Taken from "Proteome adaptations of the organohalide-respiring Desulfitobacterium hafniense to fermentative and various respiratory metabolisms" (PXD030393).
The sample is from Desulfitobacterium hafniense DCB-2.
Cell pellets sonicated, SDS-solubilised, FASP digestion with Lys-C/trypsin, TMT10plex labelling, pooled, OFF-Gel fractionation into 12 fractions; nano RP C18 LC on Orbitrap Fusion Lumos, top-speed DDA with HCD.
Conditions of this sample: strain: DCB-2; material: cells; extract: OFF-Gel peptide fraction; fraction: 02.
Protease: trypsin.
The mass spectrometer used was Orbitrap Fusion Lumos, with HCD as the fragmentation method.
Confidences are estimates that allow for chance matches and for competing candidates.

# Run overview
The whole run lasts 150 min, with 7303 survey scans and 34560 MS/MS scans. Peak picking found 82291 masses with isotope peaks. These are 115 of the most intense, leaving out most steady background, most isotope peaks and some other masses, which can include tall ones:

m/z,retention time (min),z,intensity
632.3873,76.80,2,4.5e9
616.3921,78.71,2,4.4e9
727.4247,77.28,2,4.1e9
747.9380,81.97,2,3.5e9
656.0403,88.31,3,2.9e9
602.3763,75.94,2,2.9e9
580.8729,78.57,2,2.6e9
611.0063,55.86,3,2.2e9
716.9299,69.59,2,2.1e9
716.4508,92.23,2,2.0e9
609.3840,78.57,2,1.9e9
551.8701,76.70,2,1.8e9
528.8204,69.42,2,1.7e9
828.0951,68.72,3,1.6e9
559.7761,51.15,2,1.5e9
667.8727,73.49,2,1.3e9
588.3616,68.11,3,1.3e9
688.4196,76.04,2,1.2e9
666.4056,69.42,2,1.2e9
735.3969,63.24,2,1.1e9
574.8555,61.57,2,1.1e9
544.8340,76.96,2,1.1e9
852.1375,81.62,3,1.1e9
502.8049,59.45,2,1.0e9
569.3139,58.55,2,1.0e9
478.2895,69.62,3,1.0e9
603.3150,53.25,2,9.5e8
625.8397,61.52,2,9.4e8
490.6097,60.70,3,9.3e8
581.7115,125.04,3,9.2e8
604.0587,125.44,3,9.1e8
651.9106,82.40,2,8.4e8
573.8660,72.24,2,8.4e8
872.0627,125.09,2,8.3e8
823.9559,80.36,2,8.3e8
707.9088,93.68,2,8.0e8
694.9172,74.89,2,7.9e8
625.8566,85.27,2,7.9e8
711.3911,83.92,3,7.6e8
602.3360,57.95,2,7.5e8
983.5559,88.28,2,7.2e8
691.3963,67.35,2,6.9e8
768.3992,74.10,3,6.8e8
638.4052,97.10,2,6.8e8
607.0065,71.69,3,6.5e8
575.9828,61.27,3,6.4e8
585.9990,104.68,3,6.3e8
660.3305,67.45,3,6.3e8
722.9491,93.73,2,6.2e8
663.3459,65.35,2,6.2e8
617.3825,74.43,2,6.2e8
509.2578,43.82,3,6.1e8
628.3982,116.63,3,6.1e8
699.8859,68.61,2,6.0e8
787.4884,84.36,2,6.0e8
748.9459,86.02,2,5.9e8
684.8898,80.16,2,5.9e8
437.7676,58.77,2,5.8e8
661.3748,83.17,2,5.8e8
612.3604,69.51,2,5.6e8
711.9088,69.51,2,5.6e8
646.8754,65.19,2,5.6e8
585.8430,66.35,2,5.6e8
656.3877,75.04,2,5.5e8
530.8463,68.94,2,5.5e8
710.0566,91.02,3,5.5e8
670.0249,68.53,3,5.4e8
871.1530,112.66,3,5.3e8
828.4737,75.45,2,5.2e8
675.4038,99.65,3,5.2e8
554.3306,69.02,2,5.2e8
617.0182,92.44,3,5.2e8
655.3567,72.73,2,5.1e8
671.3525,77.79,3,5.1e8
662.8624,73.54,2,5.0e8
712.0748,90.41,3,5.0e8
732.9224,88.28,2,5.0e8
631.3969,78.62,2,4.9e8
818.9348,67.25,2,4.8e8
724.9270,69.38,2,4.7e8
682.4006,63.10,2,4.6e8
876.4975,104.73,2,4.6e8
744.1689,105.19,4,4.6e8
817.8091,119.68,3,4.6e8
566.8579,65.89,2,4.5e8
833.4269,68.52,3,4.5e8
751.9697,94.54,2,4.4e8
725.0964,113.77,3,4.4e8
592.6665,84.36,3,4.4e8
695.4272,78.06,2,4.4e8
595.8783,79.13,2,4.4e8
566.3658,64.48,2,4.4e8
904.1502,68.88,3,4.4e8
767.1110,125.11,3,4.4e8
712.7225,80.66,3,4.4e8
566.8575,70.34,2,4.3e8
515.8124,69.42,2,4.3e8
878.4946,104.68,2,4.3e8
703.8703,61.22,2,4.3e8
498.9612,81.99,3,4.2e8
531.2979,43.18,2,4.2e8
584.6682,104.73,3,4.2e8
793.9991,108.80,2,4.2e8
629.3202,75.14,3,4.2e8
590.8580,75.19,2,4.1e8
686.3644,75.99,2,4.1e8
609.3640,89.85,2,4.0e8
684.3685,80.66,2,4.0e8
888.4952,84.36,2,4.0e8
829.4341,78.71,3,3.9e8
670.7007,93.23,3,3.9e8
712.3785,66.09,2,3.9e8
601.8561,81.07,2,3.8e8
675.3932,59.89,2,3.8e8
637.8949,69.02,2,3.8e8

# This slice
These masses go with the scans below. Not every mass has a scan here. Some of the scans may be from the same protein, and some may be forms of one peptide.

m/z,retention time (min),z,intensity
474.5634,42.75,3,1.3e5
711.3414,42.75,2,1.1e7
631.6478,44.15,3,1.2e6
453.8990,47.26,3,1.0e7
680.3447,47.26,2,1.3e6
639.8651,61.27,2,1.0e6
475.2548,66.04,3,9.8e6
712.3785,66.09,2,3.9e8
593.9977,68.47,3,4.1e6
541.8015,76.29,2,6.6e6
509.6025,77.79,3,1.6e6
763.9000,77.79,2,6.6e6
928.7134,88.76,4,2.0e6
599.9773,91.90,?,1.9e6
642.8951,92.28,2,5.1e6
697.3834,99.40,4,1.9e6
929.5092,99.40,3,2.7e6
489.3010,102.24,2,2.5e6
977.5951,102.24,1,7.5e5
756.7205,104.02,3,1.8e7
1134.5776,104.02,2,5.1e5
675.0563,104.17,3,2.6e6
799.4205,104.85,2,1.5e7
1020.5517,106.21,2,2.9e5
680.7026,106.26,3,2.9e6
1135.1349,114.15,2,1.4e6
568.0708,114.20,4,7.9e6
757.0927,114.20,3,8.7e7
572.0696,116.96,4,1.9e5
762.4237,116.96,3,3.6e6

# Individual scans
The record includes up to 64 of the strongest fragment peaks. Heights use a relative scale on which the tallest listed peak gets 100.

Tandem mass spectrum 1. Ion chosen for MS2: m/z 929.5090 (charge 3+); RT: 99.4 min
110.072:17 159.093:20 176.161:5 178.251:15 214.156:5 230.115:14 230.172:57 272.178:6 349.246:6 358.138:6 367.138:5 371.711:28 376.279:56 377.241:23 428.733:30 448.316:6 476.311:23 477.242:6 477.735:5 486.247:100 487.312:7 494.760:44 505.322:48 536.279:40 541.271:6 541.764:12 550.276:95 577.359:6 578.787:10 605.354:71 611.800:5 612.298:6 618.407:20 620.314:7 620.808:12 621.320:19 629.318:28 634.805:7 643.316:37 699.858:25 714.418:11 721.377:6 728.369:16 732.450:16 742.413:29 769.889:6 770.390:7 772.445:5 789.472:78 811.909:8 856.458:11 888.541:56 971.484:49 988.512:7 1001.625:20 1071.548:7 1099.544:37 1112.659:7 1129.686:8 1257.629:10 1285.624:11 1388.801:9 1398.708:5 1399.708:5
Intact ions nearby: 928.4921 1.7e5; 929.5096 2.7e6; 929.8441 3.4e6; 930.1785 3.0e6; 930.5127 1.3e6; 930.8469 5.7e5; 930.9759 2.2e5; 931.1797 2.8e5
Leading candidate: (tmt)-FVEHNDQWLGTTQIVGNIEK(tmt) - 0.99
Protein: Reductive dehalogenase (Dhaf_0711, B8FVY9)
Peaks accounted for: 376.28 = y1, 505.32 = y2, 618.41 = y3, 732.45 = y4, 789.47 = y5, 888.54 = y6, 1001.63 = y7, 1129.69 = y8, 1388.80 = y11, 377.24 = b1, 476.31 = b2, 605.35 = b3, 742.41 = b4, 371.71 = b4 2+, 856.46 = b5, 428.73 = b5 2+, 971.48 = b6, 486.25 = b6 2+, 1099.54 = b7, 550.28 = b7 2+, 1285.62 = b8, 643.32 = b8 2+, 1398.71 = b9, 699.86 = b9 2+, 728.37 = b10 2+, 487.31 = y2-H2O, 772.45 = y5-NH3, 1112.66 = y8-NH3, 477.24 = b6-H2O 2+, 477.74 = b6-NH3 2+, 541.27 = b7-H2O 2+, 541.76 = b7-NH3 2+, 634.81 = b8-NH3 2+, 769.89 = b11-H2O 2+, 349.25 = a1, 448.32 = a2, 577.36 = a3, 714.42 = a4, 1071.55 = a7, 1257.63 = a8, 230.12 = internal-TQ, 358.14 = internal-NDQ, 367.14 = internal-HND, 110.07 = Imm-H, 159.09 = Imm-W, 230.17 = cleaved tag, 770.39 = b11-H2O 2+ 13C, 1399.71 = b9 13C

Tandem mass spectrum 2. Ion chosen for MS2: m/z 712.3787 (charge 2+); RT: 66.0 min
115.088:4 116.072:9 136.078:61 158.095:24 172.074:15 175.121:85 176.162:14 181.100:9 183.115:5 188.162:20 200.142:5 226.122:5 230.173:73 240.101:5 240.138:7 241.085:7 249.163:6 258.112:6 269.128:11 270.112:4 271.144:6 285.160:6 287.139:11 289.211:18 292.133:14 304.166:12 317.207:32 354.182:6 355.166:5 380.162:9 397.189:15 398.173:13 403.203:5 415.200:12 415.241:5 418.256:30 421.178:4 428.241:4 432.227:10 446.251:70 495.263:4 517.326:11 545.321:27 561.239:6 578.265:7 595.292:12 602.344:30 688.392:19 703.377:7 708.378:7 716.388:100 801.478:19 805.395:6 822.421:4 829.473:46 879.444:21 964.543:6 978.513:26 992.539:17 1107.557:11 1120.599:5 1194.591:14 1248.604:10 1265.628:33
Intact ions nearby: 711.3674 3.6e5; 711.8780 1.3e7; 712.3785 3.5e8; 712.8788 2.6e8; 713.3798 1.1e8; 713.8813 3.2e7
Leading candidate: (tmt)-SEVGNLYQER - 0.99
Protein: Uroporphyrinogen decarboxylase (URO-D) domain-containing protein (Dhaf_0721, B8FVZ9)
Peaks accounted for: 175.12 = y1, 304.17 = y2, 432.23 = y3, 595.29 = y4, 708.38 = y5, 822.42 = y6, 879.44 = y7, 978.51 = y8, 1107.56 = y9, 317.21 = b1, 446.25 = b2, 545.32 = b3, 602.34 = b4, 716.39 = b5, 829.47 = b6, 992.54 = b7, 1120.60 = b8, 158.10 = y1-NH3, 287.14 = y2-NH3, 415.20 = y3-NH3, 578.27 = y4-NH3, 805.40 = y6-NH3, 403.20 = y6-NH3 2+, 428.24 = b2-H2O, 289.21 = a1, 418.26 = a2, 517.33 = a3, 688.39 = a5, 801.48 = a6, 964.54 = a7, 703.38 = precursor-H2O 2+, 172.07 = internal-GN, 240.10 = internal-QE-H2O, 258.11 = internal-QE, 271.14 = internal-VGN, 285.16 = internal-GNL, 292.13 = internal-YQ, 421.18 = internal-YQE, 136.08 = Imm-Y, 230.17 = cleaved tag

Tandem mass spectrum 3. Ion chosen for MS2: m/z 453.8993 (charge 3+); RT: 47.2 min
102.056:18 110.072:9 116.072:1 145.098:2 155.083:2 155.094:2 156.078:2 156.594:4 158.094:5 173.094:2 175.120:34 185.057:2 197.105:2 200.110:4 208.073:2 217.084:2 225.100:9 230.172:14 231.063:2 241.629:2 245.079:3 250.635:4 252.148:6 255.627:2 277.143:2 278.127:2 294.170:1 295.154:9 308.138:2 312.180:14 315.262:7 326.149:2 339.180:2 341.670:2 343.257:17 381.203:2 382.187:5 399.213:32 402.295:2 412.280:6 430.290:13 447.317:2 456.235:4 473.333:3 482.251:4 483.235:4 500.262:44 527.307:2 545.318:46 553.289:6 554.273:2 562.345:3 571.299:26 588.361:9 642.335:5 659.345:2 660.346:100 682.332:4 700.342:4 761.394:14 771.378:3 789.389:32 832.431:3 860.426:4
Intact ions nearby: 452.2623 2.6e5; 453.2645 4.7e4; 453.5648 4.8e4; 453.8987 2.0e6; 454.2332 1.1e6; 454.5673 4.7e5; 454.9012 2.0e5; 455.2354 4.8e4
Leading candidate: (tmt)-LSDDEATSHR - 0.99
Protein: CRISPR-associated endonuclease Cas1 (cas1, B8FSL1)
Peaks accounted for: 175.12 = y1, 312.18 = y2, 156.59 = y2 2+, 399.21 = y3, 200.11 = y3 2+, 500.26 = y4, 250.64 = y4 2+, 571.30 = y5, 700.34 = y6, 343.26 = b1, 430.29 = b2, 545.32 = b3, 660.35 = b4, 789.39 = b5, 860.43 = b6, 158.09 = y1-NH3, 294.17 = y2-H2O, 295.15 = y2-NH3, 381.20 = y3-H2O, 382.19 = y3-NH3, 482.25 = y4-H2O, 483.24 = y4-NH3, 241.63 = y4-H2O 2+, 553.29 = y5-H2O, 554.27 = y5-NH3, 682.33 = y6-H2O, 341.67 = y6-H2O 2+, 412.28 = b2-H2O, 527.31 = b3-H2O, 642.34 = b4-H2O, 771.38 = b5-H2O, 315.26 = a1, 402.30 = a2, 761.39 = a5, 832.43 = a6, 145.10 = internal-AT-CO, 155.08 = internal-AT-H2O, 173.09 = internal-AT, 197.11 = internal-SH-CO, 217.08 = internal-DE-CO, 225.10 = internal-SH, 231.06 = internal-DD, 245.08 = internal-DE, 308.14 = internal-TSH-H2O, 326.15 = internal-TSH, 102.06 = Imm-E, 110.07 = Imm-H, 230.17 = cleaved tag

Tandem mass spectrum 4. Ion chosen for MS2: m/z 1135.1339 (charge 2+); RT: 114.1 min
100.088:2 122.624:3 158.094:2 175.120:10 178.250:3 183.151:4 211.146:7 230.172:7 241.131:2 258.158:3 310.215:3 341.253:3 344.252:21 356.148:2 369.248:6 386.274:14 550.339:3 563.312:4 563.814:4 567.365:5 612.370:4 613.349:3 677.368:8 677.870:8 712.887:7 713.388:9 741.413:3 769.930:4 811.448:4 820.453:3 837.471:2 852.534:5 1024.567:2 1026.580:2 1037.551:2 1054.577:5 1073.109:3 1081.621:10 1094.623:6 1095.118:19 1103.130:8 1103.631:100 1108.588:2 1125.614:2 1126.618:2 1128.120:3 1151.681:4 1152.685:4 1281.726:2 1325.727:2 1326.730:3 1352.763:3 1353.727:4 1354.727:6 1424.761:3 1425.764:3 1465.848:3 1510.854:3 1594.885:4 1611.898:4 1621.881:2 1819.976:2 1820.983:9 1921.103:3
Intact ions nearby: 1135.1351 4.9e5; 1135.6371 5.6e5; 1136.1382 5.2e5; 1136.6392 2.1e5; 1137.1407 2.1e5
Leading candidate: (tmt)-RPEELAEAVEALTPLVM(ox)R - 0.90
Protein: Uroporphyrinogen decarboxylase (URO-D) domain-containing protein (Dhaf_0721, B8FVZ9)
Peaks accounted for: 175.12 = y1, 386.27 = b1, 612.37 = b3, 741.41 = b4, 1054.58 = b7, 1125.61 = b8, 1353.73 = b10, 677.37 = b10 2+, 1424.76 = b11, 712.89 = b11 2+, 158.09 = y1-NH3, 258.16 = y2-CH4SO, 567.37 = y5-CH4SO, 852.53 = y8-CH4SO, 1151.68 = y11-CH4SO, 820.45 = y15-H2O 2+, 837.47 = b5-NH3, 1037.55 = b7-NH3, 1108.59 = b8-NH3, 1621.88 = b13-NH3, 1026.58 = a7, 1325.73 = a10, 1103.13 = precursor-CH4SO 2+, 1126.62 = precursor-NH3 2+, 310.22 = internal-PLV, 356.15 = internal-PEE, 230.17 = cleaved tag, 677.87 = b10 2+ 13C, 713.39 = b11 2+ 13C, 1152.69 = y11-CH4SO 13C, 1326.73 = a10 13C, 1354.73 = b10 13C, 1425.76 = b11 13C

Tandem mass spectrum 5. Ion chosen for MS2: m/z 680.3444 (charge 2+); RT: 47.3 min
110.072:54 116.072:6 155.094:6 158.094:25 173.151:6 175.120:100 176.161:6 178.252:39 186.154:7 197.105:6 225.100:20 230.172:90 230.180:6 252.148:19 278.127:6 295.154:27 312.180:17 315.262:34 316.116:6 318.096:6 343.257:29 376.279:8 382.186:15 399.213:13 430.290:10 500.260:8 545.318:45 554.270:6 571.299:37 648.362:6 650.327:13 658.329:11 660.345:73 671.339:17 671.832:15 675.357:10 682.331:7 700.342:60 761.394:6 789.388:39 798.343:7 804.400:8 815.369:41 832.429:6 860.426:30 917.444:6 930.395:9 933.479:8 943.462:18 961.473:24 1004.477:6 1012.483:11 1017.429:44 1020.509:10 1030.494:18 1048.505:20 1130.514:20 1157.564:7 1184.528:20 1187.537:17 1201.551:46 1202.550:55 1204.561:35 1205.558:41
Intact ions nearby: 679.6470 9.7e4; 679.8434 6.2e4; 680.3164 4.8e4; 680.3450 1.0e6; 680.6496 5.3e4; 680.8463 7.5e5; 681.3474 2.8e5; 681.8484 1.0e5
The same neutral mass as scan 3, in a different charge state and at about the same time. The peaks in common include scan 3's b5, b6, y1, y2, y3, y4, y5 and y6.
Leading candidate: (tmt)-LSDDEATSHR - 0.99
Protein: CRISPR-associated endonuclease Cas1 (cas1, B8FSL1)
Peaks accounted for: 175.12 = y1, 312.18 = y2, 399.21 = y3, 500.26 = y4, 571.30 = y5, 700.34 = y6, 815.37 = y7, 930.40 = y8, 1017.43 = y9, 343.26 = b1, 430.29 = b2, 545.32 = b3, 660.35 = b4, 789.39 = b5, 860.43 = b6, 961.47 = b7, 1048.51 = b8, 158.09 = y1-NH3, 295.15 = y2-NH3, 382.19 = y3-NH3, 554.27 = y5-NH3, 682.33 = y6-H2O, 798.34 = y7-NH3, 943.46 = b7-H2O, 1030.49 = b8-H2O, 315.26 = a1, 761.39 = a5, 832.43 = a6, 933.48 = a7, 1020.51 = a8, 671.34 = precursor-H2O 2+, 671.83 = precursor-NH3 2+, 197.11 = internal-SH-CO, 225.10 = internal-SH, 316.12 = internal-DEA, 318.10 = internal-SDD, 110.07 = Imm-H, 230.17 = cleaved tag

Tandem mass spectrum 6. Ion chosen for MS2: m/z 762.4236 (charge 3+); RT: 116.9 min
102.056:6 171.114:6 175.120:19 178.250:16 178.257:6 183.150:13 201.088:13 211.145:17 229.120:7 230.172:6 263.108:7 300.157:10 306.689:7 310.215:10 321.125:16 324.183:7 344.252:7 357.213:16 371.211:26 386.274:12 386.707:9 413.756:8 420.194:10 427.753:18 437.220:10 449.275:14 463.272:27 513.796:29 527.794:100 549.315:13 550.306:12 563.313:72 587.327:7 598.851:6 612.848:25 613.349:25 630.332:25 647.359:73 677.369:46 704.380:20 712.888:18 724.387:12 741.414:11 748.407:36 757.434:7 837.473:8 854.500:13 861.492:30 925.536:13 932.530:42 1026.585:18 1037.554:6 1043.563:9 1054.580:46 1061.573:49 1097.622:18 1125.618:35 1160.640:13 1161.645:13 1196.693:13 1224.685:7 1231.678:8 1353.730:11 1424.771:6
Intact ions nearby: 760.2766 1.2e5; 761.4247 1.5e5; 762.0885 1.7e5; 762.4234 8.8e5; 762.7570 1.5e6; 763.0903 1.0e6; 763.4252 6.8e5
Against scan 4, the neutral mass is about 16.00 Da heavier. Shared peaks include that scan's b4, b7, b8, b10, b10 2+, b11, b11 2+ and y1.
Leading candidate: (tmt)-RPEELAEAVEALTPLVM(diox)R - 0.90
Protein: Uroporphyrinogen decarboxylase (URO-D) domain-containing protein (Dhaf_0721, B8FVZ9)
Peaks accounted for: 175.12 = y1, 437.22 = y3, 550.31 = y4, 647.36 = y5, 324.18 = y5 2+, 748.41 = y6, 861.49 = y7, 932.53 = y8, 1061.57 = y9, 1160.64 = y10, 1231.68 = y11, 386.27 = b1, 306.69 = b3 2+, 741.41 = b4, 371.21 = b4 2+, 854.50 = b5, 427.75 = b5 2+, 925.54 = b6, 463.27 = b6 2+, 1054.58 = b7, 527.79 = b7 2+, 1125.62 = b8, 563.31 = b8 2+, 1224.69 = b9, 612.85 = b9 2+, 1353.73 = b10, 677.37 = b10 2+, 1424.77 = b11, 712.89 = b11 2+, 321.13 = y2-NH3, 420.19 = y3-NH3, 630.33 = y5-NH3, 1043.56 = y9-H2O, 724.39 = b4-NH3, 837.47 = b5-NH3, 1037.55 = b7-NH3, 704.38 = b11-NH3 2+, 1026.59 = a7, 1097.62 = a8, 1196.69 = a9, 171.11 = internal-AV, 183.15 = internal-PL-CO, 201.09 = internal-AE, 211.15 = internal-PL, 229.12 = internal-VE, 263.11 = internal-VM(diox), 300.16 = internal-EAV, 310.22 = internal-PLV, 102.06 = Imm-E, 230.17 = cleaved tag, 613.35 = b9 2+ 13C, 1161.65 = y10 13C

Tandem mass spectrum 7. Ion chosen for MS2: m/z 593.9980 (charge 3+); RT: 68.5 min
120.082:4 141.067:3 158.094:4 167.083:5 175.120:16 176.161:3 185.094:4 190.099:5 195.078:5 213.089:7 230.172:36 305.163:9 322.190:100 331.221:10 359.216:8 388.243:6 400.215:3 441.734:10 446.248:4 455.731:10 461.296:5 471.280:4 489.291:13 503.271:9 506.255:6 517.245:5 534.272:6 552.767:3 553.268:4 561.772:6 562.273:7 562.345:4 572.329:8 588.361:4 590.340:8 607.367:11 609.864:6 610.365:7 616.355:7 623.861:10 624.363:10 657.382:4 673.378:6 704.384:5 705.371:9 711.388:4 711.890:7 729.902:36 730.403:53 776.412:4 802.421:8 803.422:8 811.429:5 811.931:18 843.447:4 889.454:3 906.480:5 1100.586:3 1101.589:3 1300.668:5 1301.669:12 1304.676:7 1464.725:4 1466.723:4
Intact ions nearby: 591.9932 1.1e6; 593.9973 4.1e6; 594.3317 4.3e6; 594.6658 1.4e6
Leading candidate: (tmt)-ESGLGESK(tmt)PDFR - 0.99
Protein: Transcriptional regulator, MerR family (Dhaf_0114, B8FZA0)
Peaks accounted for: 175.12 = y1, 322.19 = y2, 534.27 = y4, 711.39 = y11 2+, 359.22 = b1, 446.25 = b2, 503.27 = b3, 616.36 = b4, 673.38 = b5, 802.42 = b6, 889.45 = b7, 623.86 = b8 2+, 729.90 = b10 2+, 158.09 = y1-NH3, 305.16 = y2-NH3, 517.25 = y4-NH3, 331.22 = a1, 588.36 = a4, 185.09 = internal-PD-CO, 213.09 = internal-PD, 657.38 = internal-SK(tmt)PD, 120.08 = Imm-F, 230.17 = cleaved tag, 624.36 = b8 2+ 13C, 711.89 = y11 2+ 13C, 730.40 = b10 2+ 13C, 803.42 = b6 13C

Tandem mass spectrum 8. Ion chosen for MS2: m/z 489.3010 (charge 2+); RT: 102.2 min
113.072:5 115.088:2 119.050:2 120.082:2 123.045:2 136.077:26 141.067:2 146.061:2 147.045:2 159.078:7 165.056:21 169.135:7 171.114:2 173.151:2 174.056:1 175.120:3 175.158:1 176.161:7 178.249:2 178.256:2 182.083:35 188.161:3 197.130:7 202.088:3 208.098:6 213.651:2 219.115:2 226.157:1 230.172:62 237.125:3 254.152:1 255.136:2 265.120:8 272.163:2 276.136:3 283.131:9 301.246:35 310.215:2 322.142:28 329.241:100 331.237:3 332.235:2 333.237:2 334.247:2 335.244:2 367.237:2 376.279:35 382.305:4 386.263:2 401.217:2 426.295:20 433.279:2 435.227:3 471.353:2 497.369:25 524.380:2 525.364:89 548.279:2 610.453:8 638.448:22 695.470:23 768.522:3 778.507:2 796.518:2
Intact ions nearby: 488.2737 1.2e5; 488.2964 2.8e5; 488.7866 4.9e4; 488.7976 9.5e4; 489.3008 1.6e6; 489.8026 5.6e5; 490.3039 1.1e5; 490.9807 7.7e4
Leading candidate: (tmt)-VPVLGTY - 0.99
Protein: Uroporphyrinogen decarboxylase (URO-D) domain-containing protein (Dhaf_0721, B8FVZ9)
Peaks accounted for: 182.08 = y1, 283.13 = y2, 329.24 = b1, 426.30 = b2, 525.36 = b3, 638.45 = b4, 695.47 = b5, 796.52 = b6, 265.12 = y2-H2O, 322.14 = y3-H2O, 435.23 = y4-H2O, 778.51 = b6-H2O, 301.25 = a1, 497.37 = a3, 610.45 = a4, 768.52 = a6, 141.07 = internal-GT-H2O, 159.08 = internal-GT, 169.14 = internal-PV-CO, 171.11 = internal-LG, 197.13 = internal-PV, 254.15 = internal-LGT-H2O, 272.16 = internal-LGT, 310.22 = internal-PVL, 367.24 = internal-PVLG, 136.08 = Imm-Y, 230.17 = cleaved tag

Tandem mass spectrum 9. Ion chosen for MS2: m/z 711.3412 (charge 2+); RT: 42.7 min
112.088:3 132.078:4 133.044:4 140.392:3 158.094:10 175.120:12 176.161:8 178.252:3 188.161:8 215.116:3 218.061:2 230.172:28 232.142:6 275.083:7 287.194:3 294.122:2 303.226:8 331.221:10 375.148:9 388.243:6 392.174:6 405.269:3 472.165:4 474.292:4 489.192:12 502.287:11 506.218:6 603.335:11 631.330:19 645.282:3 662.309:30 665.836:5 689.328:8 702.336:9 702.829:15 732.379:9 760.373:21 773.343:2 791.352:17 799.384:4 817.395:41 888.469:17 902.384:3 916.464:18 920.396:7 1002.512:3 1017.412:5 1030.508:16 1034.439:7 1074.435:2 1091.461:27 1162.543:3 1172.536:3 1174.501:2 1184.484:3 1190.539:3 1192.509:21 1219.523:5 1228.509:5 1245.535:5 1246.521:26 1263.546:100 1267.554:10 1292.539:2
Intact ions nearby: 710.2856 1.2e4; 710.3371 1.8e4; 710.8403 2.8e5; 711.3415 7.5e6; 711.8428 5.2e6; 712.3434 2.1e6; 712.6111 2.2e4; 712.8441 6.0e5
Leading candidate: (tmt)-TGNEEGVNC(cam)GR - 0.99
Protein: Reductive dehalogenase (Dhaf_0711, B8FVY9)
Peaks accounted for: 175.12 = y1, 232.14 = y2, 392.17 = y3, 506.22 = y4, 662.31 = y6, 791.35 = y7, 920.40 = y8, 1034.44 = y9, 1091.46 = y10, 331.22 = b1, 388.24 = b2, 502.29 = b3, 631.33 = b4, 760.37 = b5, 817.40 = b6, 916.46 = b7, 1030.51 = b8, 1190.54 = b9, 158.09 = y1-NH3, 215.12 = y2-NH3, 375.15 = y3-NH3, 489.19 = y4-NH3, 645.28 = y6-NH3, 773.34 = y7-H2O, 902.38 = y8-H2O, 1017.41 = y9-NH3, 1074.44 = y10-NH3, 799.38 = b6-H2O, 1172.54 = b9-H2O, 303.23 = a1, 474.29 = a3, 603.34 = a4, 732.38 = a5, 888.47 = a7, 1002.51 = a8, 1162.54 = a9, 702.34 = precursor-H2O 2+, 702.83 = precursor-NH3 2+, 218.06 = internal-C(cam)G, 275.08 = internal-NC(cam), 112.09 = Imm-R-NH3, 133.04 = Imm-C(cam), 230.17 = cleaved tag

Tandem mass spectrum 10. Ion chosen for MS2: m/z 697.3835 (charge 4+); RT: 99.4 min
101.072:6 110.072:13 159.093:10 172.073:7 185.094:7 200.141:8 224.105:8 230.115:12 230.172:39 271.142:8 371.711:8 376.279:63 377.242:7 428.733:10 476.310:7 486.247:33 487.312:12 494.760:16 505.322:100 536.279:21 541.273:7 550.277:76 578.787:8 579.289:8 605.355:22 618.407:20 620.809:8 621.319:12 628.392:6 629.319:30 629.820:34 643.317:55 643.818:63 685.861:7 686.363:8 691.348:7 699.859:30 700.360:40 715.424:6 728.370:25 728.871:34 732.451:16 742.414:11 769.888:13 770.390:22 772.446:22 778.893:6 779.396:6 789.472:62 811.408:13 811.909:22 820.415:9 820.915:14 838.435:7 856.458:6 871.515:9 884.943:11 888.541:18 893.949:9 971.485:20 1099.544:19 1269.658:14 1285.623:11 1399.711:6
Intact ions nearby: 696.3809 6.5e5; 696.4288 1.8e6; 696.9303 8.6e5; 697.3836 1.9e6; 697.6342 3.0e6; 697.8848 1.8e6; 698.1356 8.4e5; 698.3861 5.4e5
Same neutral mass as scan 1, at another charge and at about the same time. Recurring here: that scan's b9 2+, b10 2+, y1, y2, y3, y4, y5 and y6.
Leading candidate: (tmt)-FVEHNDQWLGTTQIVGNIEK(tmt) - 0.99
Protein: Reductive dehalogenase (Dhaf_0711, B8FVY9)
Peaks accounted for: 376.28 = y1, 505.32 = y2, 618.41 = y3, 732.45 = y4, 789.47 = y5, 888.54 = y6, 377.24 = b1, 476.31 = b2, 605.36 = b3, 742.41 = b4, 371.71 = b4 2+, 856.46 = b5, 428.73 = b5 2+, 971.49 = b6, 486.25 = b6 2+, 1099.54 = b7, 550.28 = b7 2+, 1285.62 = b8, 643.32 = b8 2+, 699.86 = b9 2+, 728.37 = b10 2+, 778.89 = b11 2+, 487.31 = y2-H2O, 715.42 = y4-NH3, 772.45 = y5-NH3, 871.52 = y6-NH3, 541.27 = b7-H2O 2+, 691.35 = b9-NH3 2+, 769.89 = b11-H2O 2+, 820.42 = b12-H2O 2+, 884.94 = b13-NH3 2+, 172.07 = internal-GN, 230.12 = internal-TQ, 271.14 = internal-VGN, 101.07 = Imm-Q, 110.07 = Imm-H, 159.09 = Imm-W, 230.17 = cleaved tag, 643.82 = b8 2+ 13C, 700.36 = b9 2+ 13C, 728.87 = b10 2+ 13C, 770.39 = b11-H2O 2+ 13C, 779.40 = b11 2+ 13C, 820.92 = b12-H2O 2+ 13C

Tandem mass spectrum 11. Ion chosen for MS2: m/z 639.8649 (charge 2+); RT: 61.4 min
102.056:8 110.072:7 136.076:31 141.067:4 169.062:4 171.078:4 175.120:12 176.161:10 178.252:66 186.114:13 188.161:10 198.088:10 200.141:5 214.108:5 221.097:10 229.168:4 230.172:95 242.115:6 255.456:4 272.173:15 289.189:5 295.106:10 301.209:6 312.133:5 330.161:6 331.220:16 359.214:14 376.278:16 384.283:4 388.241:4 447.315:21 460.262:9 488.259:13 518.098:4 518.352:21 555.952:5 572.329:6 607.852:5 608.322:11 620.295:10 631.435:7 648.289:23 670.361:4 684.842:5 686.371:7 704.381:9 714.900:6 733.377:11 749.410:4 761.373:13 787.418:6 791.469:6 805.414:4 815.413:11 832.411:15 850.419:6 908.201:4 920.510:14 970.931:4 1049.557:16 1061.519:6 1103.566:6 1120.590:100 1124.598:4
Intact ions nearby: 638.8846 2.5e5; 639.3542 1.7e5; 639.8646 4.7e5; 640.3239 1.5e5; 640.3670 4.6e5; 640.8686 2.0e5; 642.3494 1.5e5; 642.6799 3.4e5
Leading candidate: (tmt)-EEC(cam)IAK(tmt)A - 0.98
Protein: Uroporphyrinogen decarboxylase (URO-D) domain-containing protein (Dhaf_0721, B8FVZ9)
Peaks accounted for: 447.32 = y2, 518.35 = y3, 631.44 = y4, 791.47 = y5, 920.51 = y6, 359.21 = b1, 488.26 = b2, 648.29 = b3, 761.37 = b4, 832.41 = b5, 331.22 = a1, 460.26 = a2, 620.30 = a3, 733.38 = a4, 102.06 = Imm-E, 230.17 = cleaved tag

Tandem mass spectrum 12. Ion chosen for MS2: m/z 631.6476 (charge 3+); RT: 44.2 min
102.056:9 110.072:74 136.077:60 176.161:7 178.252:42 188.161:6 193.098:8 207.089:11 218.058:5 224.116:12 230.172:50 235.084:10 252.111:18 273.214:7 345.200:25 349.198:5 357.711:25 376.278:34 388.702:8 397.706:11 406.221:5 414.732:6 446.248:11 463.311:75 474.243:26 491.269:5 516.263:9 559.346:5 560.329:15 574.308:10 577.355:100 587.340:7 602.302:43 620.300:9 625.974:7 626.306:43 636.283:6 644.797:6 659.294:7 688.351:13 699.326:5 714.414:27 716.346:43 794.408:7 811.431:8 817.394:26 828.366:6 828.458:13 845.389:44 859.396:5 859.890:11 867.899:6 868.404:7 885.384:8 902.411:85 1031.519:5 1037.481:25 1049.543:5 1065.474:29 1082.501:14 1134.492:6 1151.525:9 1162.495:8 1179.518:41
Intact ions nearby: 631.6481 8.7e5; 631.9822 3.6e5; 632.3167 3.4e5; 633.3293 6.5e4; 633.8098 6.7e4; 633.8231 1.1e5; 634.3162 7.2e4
Leading candidate: (tmt)-DEQNEGYNHNSK(tmt) - 0.99
Protein: Reductive dehalogenase (Dhaf_0711, B8FVY9)
Peaks accounted for: 376.28 = y1, 463.31 = y2, 577.36 = y3, 714.41 = y4, 357.71 = y4 2+, 828.46 = y5, 414.73 = y5 2+, 345.20 = b1, 474.24 = b2, 602.30 = b3, 716.35 = b4, 845.39 = b5, 902.41 = b6, 1065.47 = b7, 1179.52 = b8, 559.35 = y3-H2O, 560.33 = y3-NH3, 349.20 = y4-NH3 2+, 811.43 = y5-NH3, 406.22 = y5-NH3 2+, 1031.52 = y7-NH3, 516.26 = y7-NH3 2+, 828.37 = b5-NH3, 885.38 = b6-NH3, 1162.50 = b8-NH3, 446.25 = a2, 574.31 = a3, 688.35 = a4, 817.39 = a5, 1037.48 = a7, 1151.53 = a8, 625.97 = precursor-NH3 3+, 224.12 = internal-NH-CO, 252.11 = internal-NH, 102.06 = Imm-E, 110.07 = Imm-H, 136.08 = Imm-Y, 230.17 = cleaved tag

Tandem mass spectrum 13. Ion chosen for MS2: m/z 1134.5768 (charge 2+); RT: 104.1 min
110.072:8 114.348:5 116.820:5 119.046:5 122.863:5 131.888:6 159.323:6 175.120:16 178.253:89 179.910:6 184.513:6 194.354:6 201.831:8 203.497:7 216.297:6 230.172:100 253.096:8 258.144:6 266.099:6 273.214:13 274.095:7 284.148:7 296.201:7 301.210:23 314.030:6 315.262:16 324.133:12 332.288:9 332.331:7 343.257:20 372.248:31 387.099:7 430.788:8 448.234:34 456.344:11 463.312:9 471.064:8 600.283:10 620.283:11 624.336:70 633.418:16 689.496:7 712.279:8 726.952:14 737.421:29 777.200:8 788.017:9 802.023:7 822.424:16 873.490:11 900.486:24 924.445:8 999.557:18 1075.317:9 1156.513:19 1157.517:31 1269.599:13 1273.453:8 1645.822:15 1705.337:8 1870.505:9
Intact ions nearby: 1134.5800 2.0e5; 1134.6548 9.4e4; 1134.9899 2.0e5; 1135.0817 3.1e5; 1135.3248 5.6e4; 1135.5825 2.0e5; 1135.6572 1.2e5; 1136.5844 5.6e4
Leading candidate: (tmt)-AAHDIYVIPFYEGDWSR - 0.99
Protein: Uroporphyrinogen decarboxylase (URO-D) domain-containing protein (Dhaf_0721, B8FVZ9)
Peaks accounted for: 175.12 = y1, 448.23 = y3, 620.28 = y5, 1156.51 = y9, 1269.60 = y10, 301.21 = b1, 372.25 = b2, 624.34 = b4, 737.42 = b5, 900.49 = b6, 999.56 = b7, 273.21 = a1, 324.13 = internal-AHD, 110.07 = Imm-H, 230.17 = cleaved tag

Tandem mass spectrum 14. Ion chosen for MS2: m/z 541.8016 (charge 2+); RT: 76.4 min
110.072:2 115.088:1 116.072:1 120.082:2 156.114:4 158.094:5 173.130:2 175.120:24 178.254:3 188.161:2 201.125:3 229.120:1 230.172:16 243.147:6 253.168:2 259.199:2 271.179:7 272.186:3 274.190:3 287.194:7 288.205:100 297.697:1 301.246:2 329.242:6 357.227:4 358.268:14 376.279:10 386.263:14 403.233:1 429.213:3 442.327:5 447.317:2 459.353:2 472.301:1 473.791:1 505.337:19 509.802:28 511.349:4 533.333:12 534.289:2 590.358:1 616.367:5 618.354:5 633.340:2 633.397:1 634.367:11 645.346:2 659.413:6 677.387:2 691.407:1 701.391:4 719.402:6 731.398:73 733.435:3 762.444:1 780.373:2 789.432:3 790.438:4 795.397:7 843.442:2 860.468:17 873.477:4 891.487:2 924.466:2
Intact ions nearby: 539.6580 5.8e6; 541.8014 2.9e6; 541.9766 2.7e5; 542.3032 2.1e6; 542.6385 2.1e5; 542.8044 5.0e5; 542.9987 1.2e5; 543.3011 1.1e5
Leading candidate: (tmt)-GVFM(ox)DIR - 0.80; else anything else - 0.20
Protein: Uroporphyrinogen decarboxylase (URO-D) domain-containing protein (Dhaf_0721, B8FVZ9), if the peptide is right
Peaks accounted for: 175.12 = y1, 288.21 = y2, 403.23 = y3, 287.19 = b1, 386.26 = b2, 533.33 = b3, 795.40 = b5, 158.09 = y1-NH3, 271.18 = y2-NH3, 633.34 = y5-CH4SO, 616.37 = b4-CH4SO, 731.40 = b5-CH4SO, 259.20 = a1, 358.27 = a2, 505.34 = a3, 509.80 = precursor-CH4SO 2+, 201.13 = internal-DI-CO, 229.12 = internal-DI, 120.08 = Imm-F, 230.17 = cleaved tag

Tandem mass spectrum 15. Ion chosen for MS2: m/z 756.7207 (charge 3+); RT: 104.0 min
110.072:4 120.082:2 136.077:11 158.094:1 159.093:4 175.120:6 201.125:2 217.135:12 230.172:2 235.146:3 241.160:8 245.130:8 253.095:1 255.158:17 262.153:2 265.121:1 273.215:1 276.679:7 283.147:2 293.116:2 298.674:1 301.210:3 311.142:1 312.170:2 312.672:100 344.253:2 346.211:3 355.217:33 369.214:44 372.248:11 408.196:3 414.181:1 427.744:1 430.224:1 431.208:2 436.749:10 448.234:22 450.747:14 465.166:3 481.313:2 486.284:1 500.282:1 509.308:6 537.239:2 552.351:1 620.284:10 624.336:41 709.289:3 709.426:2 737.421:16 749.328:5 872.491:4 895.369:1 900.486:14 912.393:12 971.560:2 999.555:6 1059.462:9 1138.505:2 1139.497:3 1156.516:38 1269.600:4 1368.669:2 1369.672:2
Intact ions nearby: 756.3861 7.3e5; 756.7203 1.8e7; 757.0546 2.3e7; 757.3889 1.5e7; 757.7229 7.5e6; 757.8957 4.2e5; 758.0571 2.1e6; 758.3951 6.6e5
Same neutral mass as scan 13, in a different charge state and at about the same time. The peaks in common include that scan's b5, b6, b7, y1, y3, y5, y9 and y10.
Leading candidate: (tmt)-AAHDIYVIPFYEGDWSR - 0.99
Protein: Uroporphyrinogen decarboxylase (URO-D) domain-containing protein (Dhaf_0721, B8FVZ9)
Peaks accounted for: 175.12 = y1, 262.15 = y2, 448.23 = y3, 620.28 = y5, 749.33 = y6, 912.39 = y7, 1059.46 = y8, 1156.52 = y9, 1269.60 = y10, 1368.67 = y11, 301.21 = b1, 372.25 = b2, 509.31 = b3, 255.16 = b3 2+, 624.34 = b4, 312.67 = b4 2+, 737.42 = b5, 369.21 = b5 2+, 900.49 = b6, 450.75 = b6 2+, 999.56 = b7, 500.28 = b7 2+, 158.09 = y1-NH3, 430.22 = y3-H2O, 431.21 = y3-NH3, 895.37 = y7-NH3, 1138.51 = y9-H2O, 1139.50 = y9-NH3, 273.22 = a1, 344.25 = a2, 481.31 = a3, 709.43 = a5, 872.49 = a6, 971.56 = a7, 217.14 = internal-PF-CO, 245.13 = internal-PF, 253.10 = internal-HD, 265.12 = internal-YE-CO, 283.15 = internal-FY-CO, 293.12 = internal-YE, 311.14 = internal-FY, 408.20 = internal-PFY, 465.17 = internal-YEGD, 537.24 = internal-PFYE, 709.29 = internal-PFYEGD, 110.07 = Imm-H, 120.08 = Imm-F, 136.08 = Imm-Y, 159.09 = Imm-W, 230.17 = cleaved tag, 1369.67 = y11 13C

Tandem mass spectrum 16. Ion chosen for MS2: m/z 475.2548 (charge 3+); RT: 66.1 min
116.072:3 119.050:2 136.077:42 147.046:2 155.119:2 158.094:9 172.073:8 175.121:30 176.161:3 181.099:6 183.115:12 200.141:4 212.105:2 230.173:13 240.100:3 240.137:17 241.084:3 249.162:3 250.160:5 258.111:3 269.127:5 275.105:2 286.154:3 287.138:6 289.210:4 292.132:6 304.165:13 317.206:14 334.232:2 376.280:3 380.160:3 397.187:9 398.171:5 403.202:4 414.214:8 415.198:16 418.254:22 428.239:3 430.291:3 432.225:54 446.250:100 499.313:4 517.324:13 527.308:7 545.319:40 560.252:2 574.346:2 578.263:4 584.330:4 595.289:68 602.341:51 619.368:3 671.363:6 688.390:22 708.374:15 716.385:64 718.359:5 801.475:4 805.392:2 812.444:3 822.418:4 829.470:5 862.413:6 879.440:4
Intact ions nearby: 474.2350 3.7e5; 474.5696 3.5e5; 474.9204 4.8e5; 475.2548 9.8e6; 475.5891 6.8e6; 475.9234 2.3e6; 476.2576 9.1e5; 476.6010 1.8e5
Same neutral mass as scan 2, at another charge and at about the same time. Recurring here: that scan's b6, y1, y2, y3, y4, y5, y6 and y7.
Leading candidate: (tmt)-SEVGNLYQER - 0.99
Protein: Uroporphyrinogen decarboxylase (URO-D) domain-containing protein (Dhaf_0721, B8FVZ9)
Peaks accounted for: 175.12 = y1, 304.17 = y2, 432.23 = y3, 595.29 = y4, 708.37 = y5, 822.42 = y6, 879.44 = y7, 317.21 = b1, 446.25 = b2, 545.32 = b3, 602.34 = b4, 716.39 = b5, 829.47 = b6, 158.09 = y1-NH3, 286.15 = y2-H2O, 287.14 = y2-NH3, 414.21 = y3-H2O, 415.20 = y3-NH3, 578.26 = y4-NH3, 805.39 = y6-NH3, 403.20 = y6-NH3 2+, 862.41 = y7-NH3, 428.24 = b2-H2O, 527.31 = b3-H2O, 584.33 = b4-H2O, 812.44 = b6-NH3, 289.21 = a1, 418.25 = a2, 517.32 = a3, 574.35 = a4, 688.39 = a5, 801.48 = a6, 172.07 = internal-GN, 240.10 = internal-QE-H2O, 258.11 = internal-QE, 292.13 = internal-YQ, 136.08 = Imm-Y, 230.17 = cleaved tag

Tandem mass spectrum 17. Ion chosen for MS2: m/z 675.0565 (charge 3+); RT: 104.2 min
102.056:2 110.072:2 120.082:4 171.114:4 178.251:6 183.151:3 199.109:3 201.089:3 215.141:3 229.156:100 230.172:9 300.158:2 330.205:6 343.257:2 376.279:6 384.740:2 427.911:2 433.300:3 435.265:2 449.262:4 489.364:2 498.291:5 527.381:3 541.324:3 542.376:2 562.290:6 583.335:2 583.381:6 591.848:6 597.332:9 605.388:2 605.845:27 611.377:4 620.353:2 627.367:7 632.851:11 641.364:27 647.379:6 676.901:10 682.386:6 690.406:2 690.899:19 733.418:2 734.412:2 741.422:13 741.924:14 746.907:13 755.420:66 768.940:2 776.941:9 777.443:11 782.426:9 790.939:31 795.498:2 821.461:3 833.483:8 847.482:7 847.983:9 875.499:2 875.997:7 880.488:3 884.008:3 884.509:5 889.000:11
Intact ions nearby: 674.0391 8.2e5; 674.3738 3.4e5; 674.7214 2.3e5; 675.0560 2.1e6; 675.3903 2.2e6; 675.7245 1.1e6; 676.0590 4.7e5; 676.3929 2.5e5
Leading candidate: (tmt)-RRPEELAEAVEALTPL - 0.99
Protein: Uroporphyrinogen decarboxylase (URO-D) domain-containing protein (Dhaf_0721, B8FVZ9)
Peaks accounted for: 229.16 = y2, 330.21 = y3, 542.38 = b2, 384.74 = b4 2+, 449.26 = b5 2+, 541.32 = b7 2+, 605.85 = b8 2+, 641.36 = b9 2+, 690.90 = b10 2+, 755.42 = b11 2+, 790.94 = b12 2+, 847.48 = b13 2+, 880.49 = b5-NH3, 597.33 = b8-NH3 2+, 632.85 = b9-NH3 2+, 682.39 = b10-NH3 2+, 746.91 = b11-NH3 2+, 782.43 = b12-NH3 2+, 889.00 = b14-H2O 2+, 171.11 = internal-AV, 199.11 = internal-TP, 201.09 = internal-AE, 215.14 = internal-LT, 300.16 = internal-EAV, 102.06 = Imm-E, 230.17 = cleaved tag, 847.98 = b13 2+ 13C

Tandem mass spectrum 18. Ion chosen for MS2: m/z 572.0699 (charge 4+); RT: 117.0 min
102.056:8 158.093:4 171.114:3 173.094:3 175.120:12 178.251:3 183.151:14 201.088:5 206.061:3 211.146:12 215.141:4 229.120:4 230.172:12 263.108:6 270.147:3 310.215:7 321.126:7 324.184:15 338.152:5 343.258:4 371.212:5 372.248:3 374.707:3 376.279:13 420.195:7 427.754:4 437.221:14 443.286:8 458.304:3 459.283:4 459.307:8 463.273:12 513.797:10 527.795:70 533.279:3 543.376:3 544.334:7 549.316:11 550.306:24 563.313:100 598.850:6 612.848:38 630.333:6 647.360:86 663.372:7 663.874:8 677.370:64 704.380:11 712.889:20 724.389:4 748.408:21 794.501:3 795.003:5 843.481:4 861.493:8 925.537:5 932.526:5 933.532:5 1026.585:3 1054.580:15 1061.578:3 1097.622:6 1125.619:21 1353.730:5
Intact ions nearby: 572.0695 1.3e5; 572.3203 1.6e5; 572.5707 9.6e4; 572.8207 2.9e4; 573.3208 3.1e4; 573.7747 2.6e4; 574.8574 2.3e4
Same neutral mass as scan 6, at another charge and at about the same time. Shared peaks include that scan's y3, y4, y5, y5 2+, y6, y7, y8 and y9.
Leading candidate: (tmt)-RPEELAEAVEALTPLVM(diox)R - 0.90
Protein: Uroporphyrinogen decarboxylase (URO-D) domain-containing protein (Dhaf_0721, B8FVZ9)
Peaks accounted for: 175.12 = y1, 338.15 = y2, 437.22 = y3, 550.31 = y4, 647.36 = y5, 324.18 = y5 2+, 748.41 = y6, 374.71 = y6 2+, 861.49 = y7, 932.53 = y8, 1061.58 = y9, 371.21 = b4 2+, 427.75 = b5 2+, 925.54 = b6, 463.27 = b6 2+, 1054.58 = b7, 527.80 = b7 2+, 1125.62 = b8, 563.31 = b8 2+, 612.85 = b9 2+, 1353.73 = b10, 677.37 = b10 2+, 712.89 = b11 2+, 158.09 = y1-NH3, 321.13 = y2-NH3, 420.20 = y3-NH3, 533.28 = y4-NH3, 630.33 = y5-NH3, 843.48 = y7-H2O, 724.39 = b4-NH3, 704.38 = b11-NH3 2+, 1026.59 = a7, 1097.62 = a8, 171.11 = internal-AV, 173.09 = internal-AE-CO, 183.15 = internal-PL-CO, 201.09 = internal-AE, 211.15 = internal-PL, 215.14 = internal-LT, 229.12 = internal-VE, 263.11 = internal-VM(diox), 310.22 = internal-PLV, 102.06 = Imm-E, 230.17 = cleaved tag, 933.53 = y8 13C

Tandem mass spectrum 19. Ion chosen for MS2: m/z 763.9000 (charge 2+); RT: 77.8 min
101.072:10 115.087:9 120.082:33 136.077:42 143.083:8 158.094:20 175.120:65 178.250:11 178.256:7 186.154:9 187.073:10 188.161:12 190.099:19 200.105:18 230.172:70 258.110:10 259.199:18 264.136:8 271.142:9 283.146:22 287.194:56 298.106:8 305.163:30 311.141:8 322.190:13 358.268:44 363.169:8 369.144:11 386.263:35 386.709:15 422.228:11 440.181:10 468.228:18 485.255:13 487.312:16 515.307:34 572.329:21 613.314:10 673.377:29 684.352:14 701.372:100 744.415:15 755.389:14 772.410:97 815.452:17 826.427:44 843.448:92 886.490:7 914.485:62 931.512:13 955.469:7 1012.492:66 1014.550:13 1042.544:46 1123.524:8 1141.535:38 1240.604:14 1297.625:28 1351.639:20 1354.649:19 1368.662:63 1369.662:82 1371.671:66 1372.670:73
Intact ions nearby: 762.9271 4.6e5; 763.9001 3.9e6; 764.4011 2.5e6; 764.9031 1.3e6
Leading candidate: (tmt)-GVEGEAAAQYFR - 0.99
Protein: CRISPR-associated endonuclease Cas1 (cas1, B8FSL1)
Peaks accounted for: 175.12 = y1, 322.19 = y2, 485.26 = y3, 613.31 = y4, 684.35 = y5, 755.39 = y6, 826.43 = y7, 955.47 = y8, 1012.49 = y9, 1141.54 = y10, 1240.60 = y11, 287.19 = b1, 386.26 = b2, 515.31 = b3, 572.33 = b4, 701.37 = b5, 772.41 = b6, 843.45 = b7, 914.49 = b8, 1042.54 = b9, 158.09 = y1-NH3, 305.16 = y2-NH3, 468.23 = y3-NH3, 1123.52 = y10-H2O, 259.20 = a1, 358.27 = a2, 487.31 = a3, 673.38 = a5, 744.42 = a6, 815.45 = a7, 886.49 = a8, 1014.55 = a9, 115.09 = internal-AA-CO, 143.08 = internal-AA, 187.07 = internal-EG, 200.11 = internal-AQ, 258.11 = internal-GEA, 271.14 = internal-AAQ, 283.15 = internal-YF-CO, 311.14 = internal-YF, 363.17 = internal-AQY, 101.07 = Imm-Q, 120.08 = Imm-F, 136.08 = Imm-Y, 230.17 = cleaved tag

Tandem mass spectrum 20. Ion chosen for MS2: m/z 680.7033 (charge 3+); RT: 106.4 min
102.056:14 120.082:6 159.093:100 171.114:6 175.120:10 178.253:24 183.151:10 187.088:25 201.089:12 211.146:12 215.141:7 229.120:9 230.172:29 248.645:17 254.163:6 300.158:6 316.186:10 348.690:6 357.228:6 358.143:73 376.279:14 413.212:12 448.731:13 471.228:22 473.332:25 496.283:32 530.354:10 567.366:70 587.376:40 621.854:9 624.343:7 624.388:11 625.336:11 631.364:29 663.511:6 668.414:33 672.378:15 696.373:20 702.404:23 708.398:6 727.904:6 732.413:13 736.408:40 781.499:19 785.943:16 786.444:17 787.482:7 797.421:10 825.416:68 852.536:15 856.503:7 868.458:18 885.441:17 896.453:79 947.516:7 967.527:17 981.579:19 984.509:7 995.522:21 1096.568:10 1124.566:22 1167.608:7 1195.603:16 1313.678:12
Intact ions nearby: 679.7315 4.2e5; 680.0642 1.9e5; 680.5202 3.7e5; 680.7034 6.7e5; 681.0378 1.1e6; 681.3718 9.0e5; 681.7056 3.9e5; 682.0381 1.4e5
Relative to scan 4, the neutral mass is about 229.17 Da lighter. Recurring here: scan 4's y1. Shifted by that mass: that scan's b7 to 825.42, b8 to 896.45, b10 to 1124.57, b11 to 1195.60.
Leading candidate: RPEELAEAVEALTPLVM(ox)R - 0.90; else RPEELAEAVEALTP(ox)LVMR - 0.05
The doubt is over which residue is modified.
Protein: Uroporphyrinogen decarboxylase (URO-D) domain-containing protein (Dhaf_0721, B8FVZ9)
Peaks accounted for (first sequence): 175.12 = y1, 631.36 = y5, 316.19 = y5 2+, 732.41 = y6, 254.16 = b2, 625.34 = b5, 696.37 = b6, 348.69 = b6 2+, 825.42 = b7, 413.21 = b7 2+, 896.45 = b8, 448.73 = b8 2+, 995.52 = b9, 1124.57 = b10, 1195.60 = b11, 357.23 = y3-CH4SO, 567.37 = y5-CH4SO, 668.41 = y6-CH4SO, 781.50 = y7-CH4SO, 852.54 = y8-CH4SO, 981.58 = y9-CH4SO, 797.42 = a7, 868.46 = a8, 967.53 = a9, 1096.57 = a10, 1167.61 = a11, 300.16 = internal-EAV, 102.06 = Imm-E

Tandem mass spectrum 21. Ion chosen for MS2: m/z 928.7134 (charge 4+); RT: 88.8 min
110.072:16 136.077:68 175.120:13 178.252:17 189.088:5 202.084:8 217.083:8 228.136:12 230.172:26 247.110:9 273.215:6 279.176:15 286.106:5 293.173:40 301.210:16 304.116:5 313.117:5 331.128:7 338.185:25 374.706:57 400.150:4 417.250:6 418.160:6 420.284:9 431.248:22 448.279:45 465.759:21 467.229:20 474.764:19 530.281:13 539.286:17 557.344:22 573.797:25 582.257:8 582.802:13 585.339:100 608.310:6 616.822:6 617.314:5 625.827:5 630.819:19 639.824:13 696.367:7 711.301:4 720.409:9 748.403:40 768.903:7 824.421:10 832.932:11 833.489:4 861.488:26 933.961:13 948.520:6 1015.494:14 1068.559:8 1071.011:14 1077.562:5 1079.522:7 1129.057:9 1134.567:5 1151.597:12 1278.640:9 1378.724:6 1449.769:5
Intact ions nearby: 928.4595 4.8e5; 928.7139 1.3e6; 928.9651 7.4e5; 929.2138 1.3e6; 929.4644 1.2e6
Leading candidate: (tmt)-AFHYLSESNIVQYSDQSANIM(ox)K(tmt)EDEYR - 0.99
Protein: Uroporphyrinogen decarboxylase (URO-D) domain-containing protein (Dhaf_0721, B8FVZ9)
Peaks accounted for: 175.12 = y1, 338.19 = y2, 467.23 = y3, 582.26 = y4, 711.30 = y5, 1068.56 = y6, 301.21 = b1, 448.28 = b2, 585.34 = b3, 293.17 = b3 2+, 748.40 = b4, 374.71 = b4 2+, 861.49 = b5, 431.25 = b5 2+, 948.52 = b6, 474.76 = b6 2+, 1077.56 = b7, 539.29 = b7 2+, 582.80 = b8 2+, 1278.64 = b9, 639.82 = b9 2+, 696.37 = b10 2+, 1151.60 = y7-CH4SO, 1378.72 = y9-CH4SO, 1449.77 = y10-CH4SO, 465.76 = b6-H2O 2+, 530.28 = b7-H2O 2+, 573.80 = b8-H2O 2+, 630.82 = b9-H2O 2+, 273.22 = a1, 420.28 = a2, 557.34 = a3, 720.41 = a4, 833.49 = a5, 189.09 = internal-SE-CO, 202.08 = internal-SN, 217.08 = internal-SE, 228.14 = internal-NI, 286.11 = internal-SES-H2O, 304.12 = internal-SES, 313.12 = internal-ESN-H2O, 331.13 = internal-ESN, 418.16 = internal-SESN, 110.07 = Imm-H, 136.08 = Imm-Y, 230.17 = cleaved tag

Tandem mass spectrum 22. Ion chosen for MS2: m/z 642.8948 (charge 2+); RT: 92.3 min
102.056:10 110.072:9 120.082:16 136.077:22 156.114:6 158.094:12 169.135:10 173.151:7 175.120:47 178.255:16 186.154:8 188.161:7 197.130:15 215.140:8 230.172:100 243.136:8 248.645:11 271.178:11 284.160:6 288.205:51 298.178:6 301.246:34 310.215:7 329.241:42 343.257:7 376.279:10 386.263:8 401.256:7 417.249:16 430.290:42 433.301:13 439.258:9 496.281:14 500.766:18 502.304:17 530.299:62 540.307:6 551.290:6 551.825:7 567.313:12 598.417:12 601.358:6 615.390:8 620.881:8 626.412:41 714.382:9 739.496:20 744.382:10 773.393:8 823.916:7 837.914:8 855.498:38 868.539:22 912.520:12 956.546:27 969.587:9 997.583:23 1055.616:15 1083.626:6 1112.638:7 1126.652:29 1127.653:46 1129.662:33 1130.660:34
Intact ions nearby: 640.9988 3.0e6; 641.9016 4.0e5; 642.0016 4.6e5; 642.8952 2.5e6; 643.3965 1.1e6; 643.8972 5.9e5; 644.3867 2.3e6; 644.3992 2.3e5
Leading candidate: (tmt)-VTPVLEELR - 0.99
Protein: Thioredoxin domain protein (Dhaf_4889, B8G0E7)
Peaks accounted for: 175.12 = y1, 288.21 = y2, 417.25 = y3, 855.50 = y7, 956.55 = y8, 329.24 = b1, 430.29 = b2, 626.41 = b4, 739.50 = b5, 868.54 = b6, 997.58 = b7, 158.09 = y1-NH3, 271.18 = y2-NH3, 301.25 = a1, 598.42 = a4, 969.59 = a7, 298.18 = internal-TPV, 310.22 = internal-PVL, 439.26 = internal-PVLE, 102.06 = Imm-E, 230.17 = cleaved tag

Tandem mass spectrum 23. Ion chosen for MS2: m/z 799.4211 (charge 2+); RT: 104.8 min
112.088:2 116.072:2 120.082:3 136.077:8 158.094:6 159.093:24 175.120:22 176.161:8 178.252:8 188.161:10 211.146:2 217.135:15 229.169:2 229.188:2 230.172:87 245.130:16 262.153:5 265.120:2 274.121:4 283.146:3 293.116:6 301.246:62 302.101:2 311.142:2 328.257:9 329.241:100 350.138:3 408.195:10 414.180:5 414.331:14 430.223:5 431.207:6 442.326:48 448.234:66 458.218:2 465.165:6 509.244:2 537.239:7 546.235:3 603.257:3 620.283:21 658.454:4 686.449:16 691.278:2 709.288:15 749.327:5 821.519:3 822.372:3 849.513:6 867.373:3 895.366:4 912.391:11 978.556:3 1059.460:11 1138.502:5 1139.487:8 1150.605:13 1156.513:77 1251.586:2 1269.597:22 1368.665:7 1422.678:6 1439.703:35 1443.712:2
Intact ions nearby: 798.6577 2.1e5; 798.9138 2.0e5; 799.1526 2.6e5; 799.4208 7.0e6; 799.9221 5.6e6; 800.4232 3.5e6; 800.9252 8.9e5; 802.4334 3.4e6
Against scan 13, the neutral mass is about 670.31 Da lighter. Shared peaks include that scan's y1, y3, y5, y9 and y10. Moved by the same mass: that scan's b7 to 329.24 (b1 here).
Leading candidate: (tmt)-VIPFYEGDWSR - 0.99
Protein: Uroporphyrinogen decarboxylase (URO-D) domain-containing protein (Dhaf_0721, B8FVZ9)
Peaks accounted for: 175.12 = y1, 262.15 = y2, 448.23 = y3, 620.28 = y5, 749.33 = y6, 912.39 = y7, 1059.46 = y8, 1156.51 = y9, 1269.60 = y10, 329.24 = b1, 442.33 = b2, 686.45 = b4, 849.51 = b5, 978.56 = b6, 1150.61 = b8, 158.09 = y1-NH3, 430.22 = y3-H2O, 431.21 = y3-NH3, 546.24 = y4-NH3, 603.26 = y5-NH3, 895.37 = y7-NH3, 1138.50 = y9-H2O, 1139.49 = y9-NH3, 1251.59 = y10-H2O, 301.25 = a1, 414.33 = a2, 658.45 = a4, 821.52 = a5, 211.15 = internal-IP, 217.14 = internal-PF-CO, 245.13 = internal-PF, 265.12 = internal-YE-CO, 274.12 = internal-WS, 283.15 = internal-FY-CO, 293.12 = internal-YE, 302.10 = internal-EGD, 311.14 = internal-FY, 350.14 = internal-YEG, 408.20 = internal-PFY, 465.17 = internal-YEGD, 537.24 = internal-PFYE, 709.29 = internal-PFYEGD, 112.09 = Imm-R-NH3, 120.08 = Imm-F, 136.08 = Imm-Y, 159.09 = Imm-W, 230.17 = cleaved tag

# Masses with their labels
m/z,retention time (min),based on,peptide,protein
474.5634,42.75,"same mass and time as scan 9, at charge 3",(tmt)-TGNEEGVNC(cam)GR,Reductive dehalogenase (B8FVY9)
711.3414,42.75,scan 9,(tmt)-TGNEEGVNC(cam)GR,Reductive dehalogenase (B8FVY9)
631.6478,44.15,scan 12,(tmt)-DEQNEGYNHNSK(tmt),Reductive dehalogenase (B8FVY9)
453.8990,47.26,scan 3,(tmt)-LSDDEATSHR,cas1
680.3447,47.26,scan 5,(tmt)-LSDDEATSHR,cas1
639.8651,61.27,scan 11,(tmt)-EEC(cam)IAK(tmt)A,Uroporphyrinogen decarboxylase (URO-D) domain-containing protein (B8FVZ9)
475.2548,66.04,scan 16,(tmt)-SEVGNLYQER,Uroporphyrinogen decarboxylase (URO-D) domain-containing protein (B8FVZ9)
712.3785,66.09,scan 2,(tmt)-SEVGNLYQER,Uroporphyrinogen decarboxylase (URO-D) domain-containing protein (B8FVZ9)
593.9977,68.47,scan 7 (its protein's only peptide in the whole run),(tmt)-ESGLGESK(tmt)PDFR,"Transcriptional regulator, MerR family (B8FZA0) (rests on one peptide)"
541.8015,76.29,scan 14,(tmt)-GVFM(ox)DIR (uncertain),"Uroporphyrinogen decarboxylase (URO-D) domain-containing protein (B8FVZ9), if the peptide is right"
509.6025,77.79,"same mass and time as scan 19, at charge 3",(tmt)-GVEGEAAAQYFR,cas1
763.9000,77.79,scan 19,(tmt)-GVEGEAAAQYFR,cas1
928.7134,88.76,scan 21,(tmt)-AFHYLSESNIVQYSDQSANIM(ox)K(tmt)EDEYR,Uroporphyrinogen decarboxylase (URO-D) domain-containing protein (B8FVZ9)
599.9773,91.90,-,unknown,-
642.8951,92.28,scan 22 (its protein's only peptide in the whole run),(tmt)-VTPVLEELR,Thioredoxin domain protein (B8G0E7) (rests on one peptide)
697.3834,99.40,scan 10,(tmt)-FVEHNDQWLGTTQIVGNIEK(tmt),Reductive dehalogenase (B8FVY9)
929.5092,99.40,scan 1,(tmt)-FVEHNDQWLGTTQIVGNIEK(tmt),Reductive dehalogenase (B8FVY9)
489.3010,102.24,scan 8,(tmt)-VPVLGTY,Uroporphyrinogen decarboxylase (URO-D) domain-containing protein (B8FVZ9)
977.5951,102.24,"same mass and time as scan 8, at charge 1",(tmt)-VPVLGTY,Uroporphyrinogen decarboxylase (URO-D) domain-containing protein (B8FVZ9)
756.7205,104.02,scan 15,(tmt)-AAHDIYVIPFYEGDWSR,Uroporphyrinogen decarboxylase (URO-D) domain-containing protein (B8FVZ9)
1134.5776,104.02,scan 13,(tmt)-AAHDIYVIPFYEGDWSR,Uroporphyrinogen decarboxylase (URO-D) domain-containing protein (B8FVZ9)
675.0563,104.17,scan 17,(tmt)-RRPEELAEAVEALTPL,Uroporphyrinogen decarboxylase (URO-D) domain-containing protein (B8FVZ9)
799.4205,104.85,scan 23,(tmt)-VIPFYEGDWSR,Uroporphyrinogen decarboxylase (URO-D) domain-containing protein (B8FVZ9)
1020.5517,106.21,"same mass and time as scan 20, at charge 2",RPEELAEAVEALTPLVM(ox)R (site uncertain),Uroporphyrinogen decarboxylase (URO-D) domain-containing protein (B8FVZ9)
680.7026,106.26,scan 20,RPEELAEAVEALTPLVM(ox)R (site uncertain),Uroporphyrinogen decarboxylase (URO-D) domain-containing protein (B8FVZ9)
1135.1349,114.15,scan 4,(tmt)-RPEELAEAVEALTPLVM(ox)R,Uroporphyrinogen decarboxylase (URO-D) domain-containing protein (B8FVZ9)
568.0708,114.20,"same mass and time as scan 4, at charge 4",(tmt)-RPEELAEAVEALTPLVM(ox)R,Uroporphyrinogen decarboxylase (URO-D) domain-containing protein (B8FVZ9)
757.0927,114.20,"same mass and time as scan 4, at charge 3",(tmt)-RPEELAEAVEALTPLVM(ox)R,Uroporphyrinogen decarboxylase (URO-D) domain-containing protein (B8FVZ9)
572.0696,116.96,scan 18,(tmt)-RPEELAEAVEALTPLVM(diox)R,Uroporphyrinogen decarboxylase (URO-D) domain-containing protein (B8FVZ9)
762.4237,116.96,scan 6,(tmt)-RPEELAEAVEALTPLVM(diox)R,Uroporphyrinogen decarboxylase (URO-D) domain-containing protein (B8FVZ9)

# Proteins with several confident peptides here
- Scans 1, 9, 10 and 12: 3 peptides of Reductive dehalogenase (Dhaf_0711, B8FVY9). These scans cover residues 10-21, 106-125 and 411-421 of its 488 residues.
- Scans 2, 4, 6, 8, 11, 13, 15, 16, 17, 18, 20, 21 and 23: 8 peptides of Uroporphyrinogen decarboxylase (URO-D) domain-containing protein (Dhaf_0721, B8FVZ9). These scans cover residues 2-11, 27-33, 89-115, 206-224, 273-289 and 339-345 of its 391 residues. Scan 14 may belong here too.
- Scans 3, 5 and 19: 2 peptides of CRISPR-associated endonuclease Cas1 (cas1, B8FSL1). These scans cover residues 97-106 and 164-175 of its 343 residues.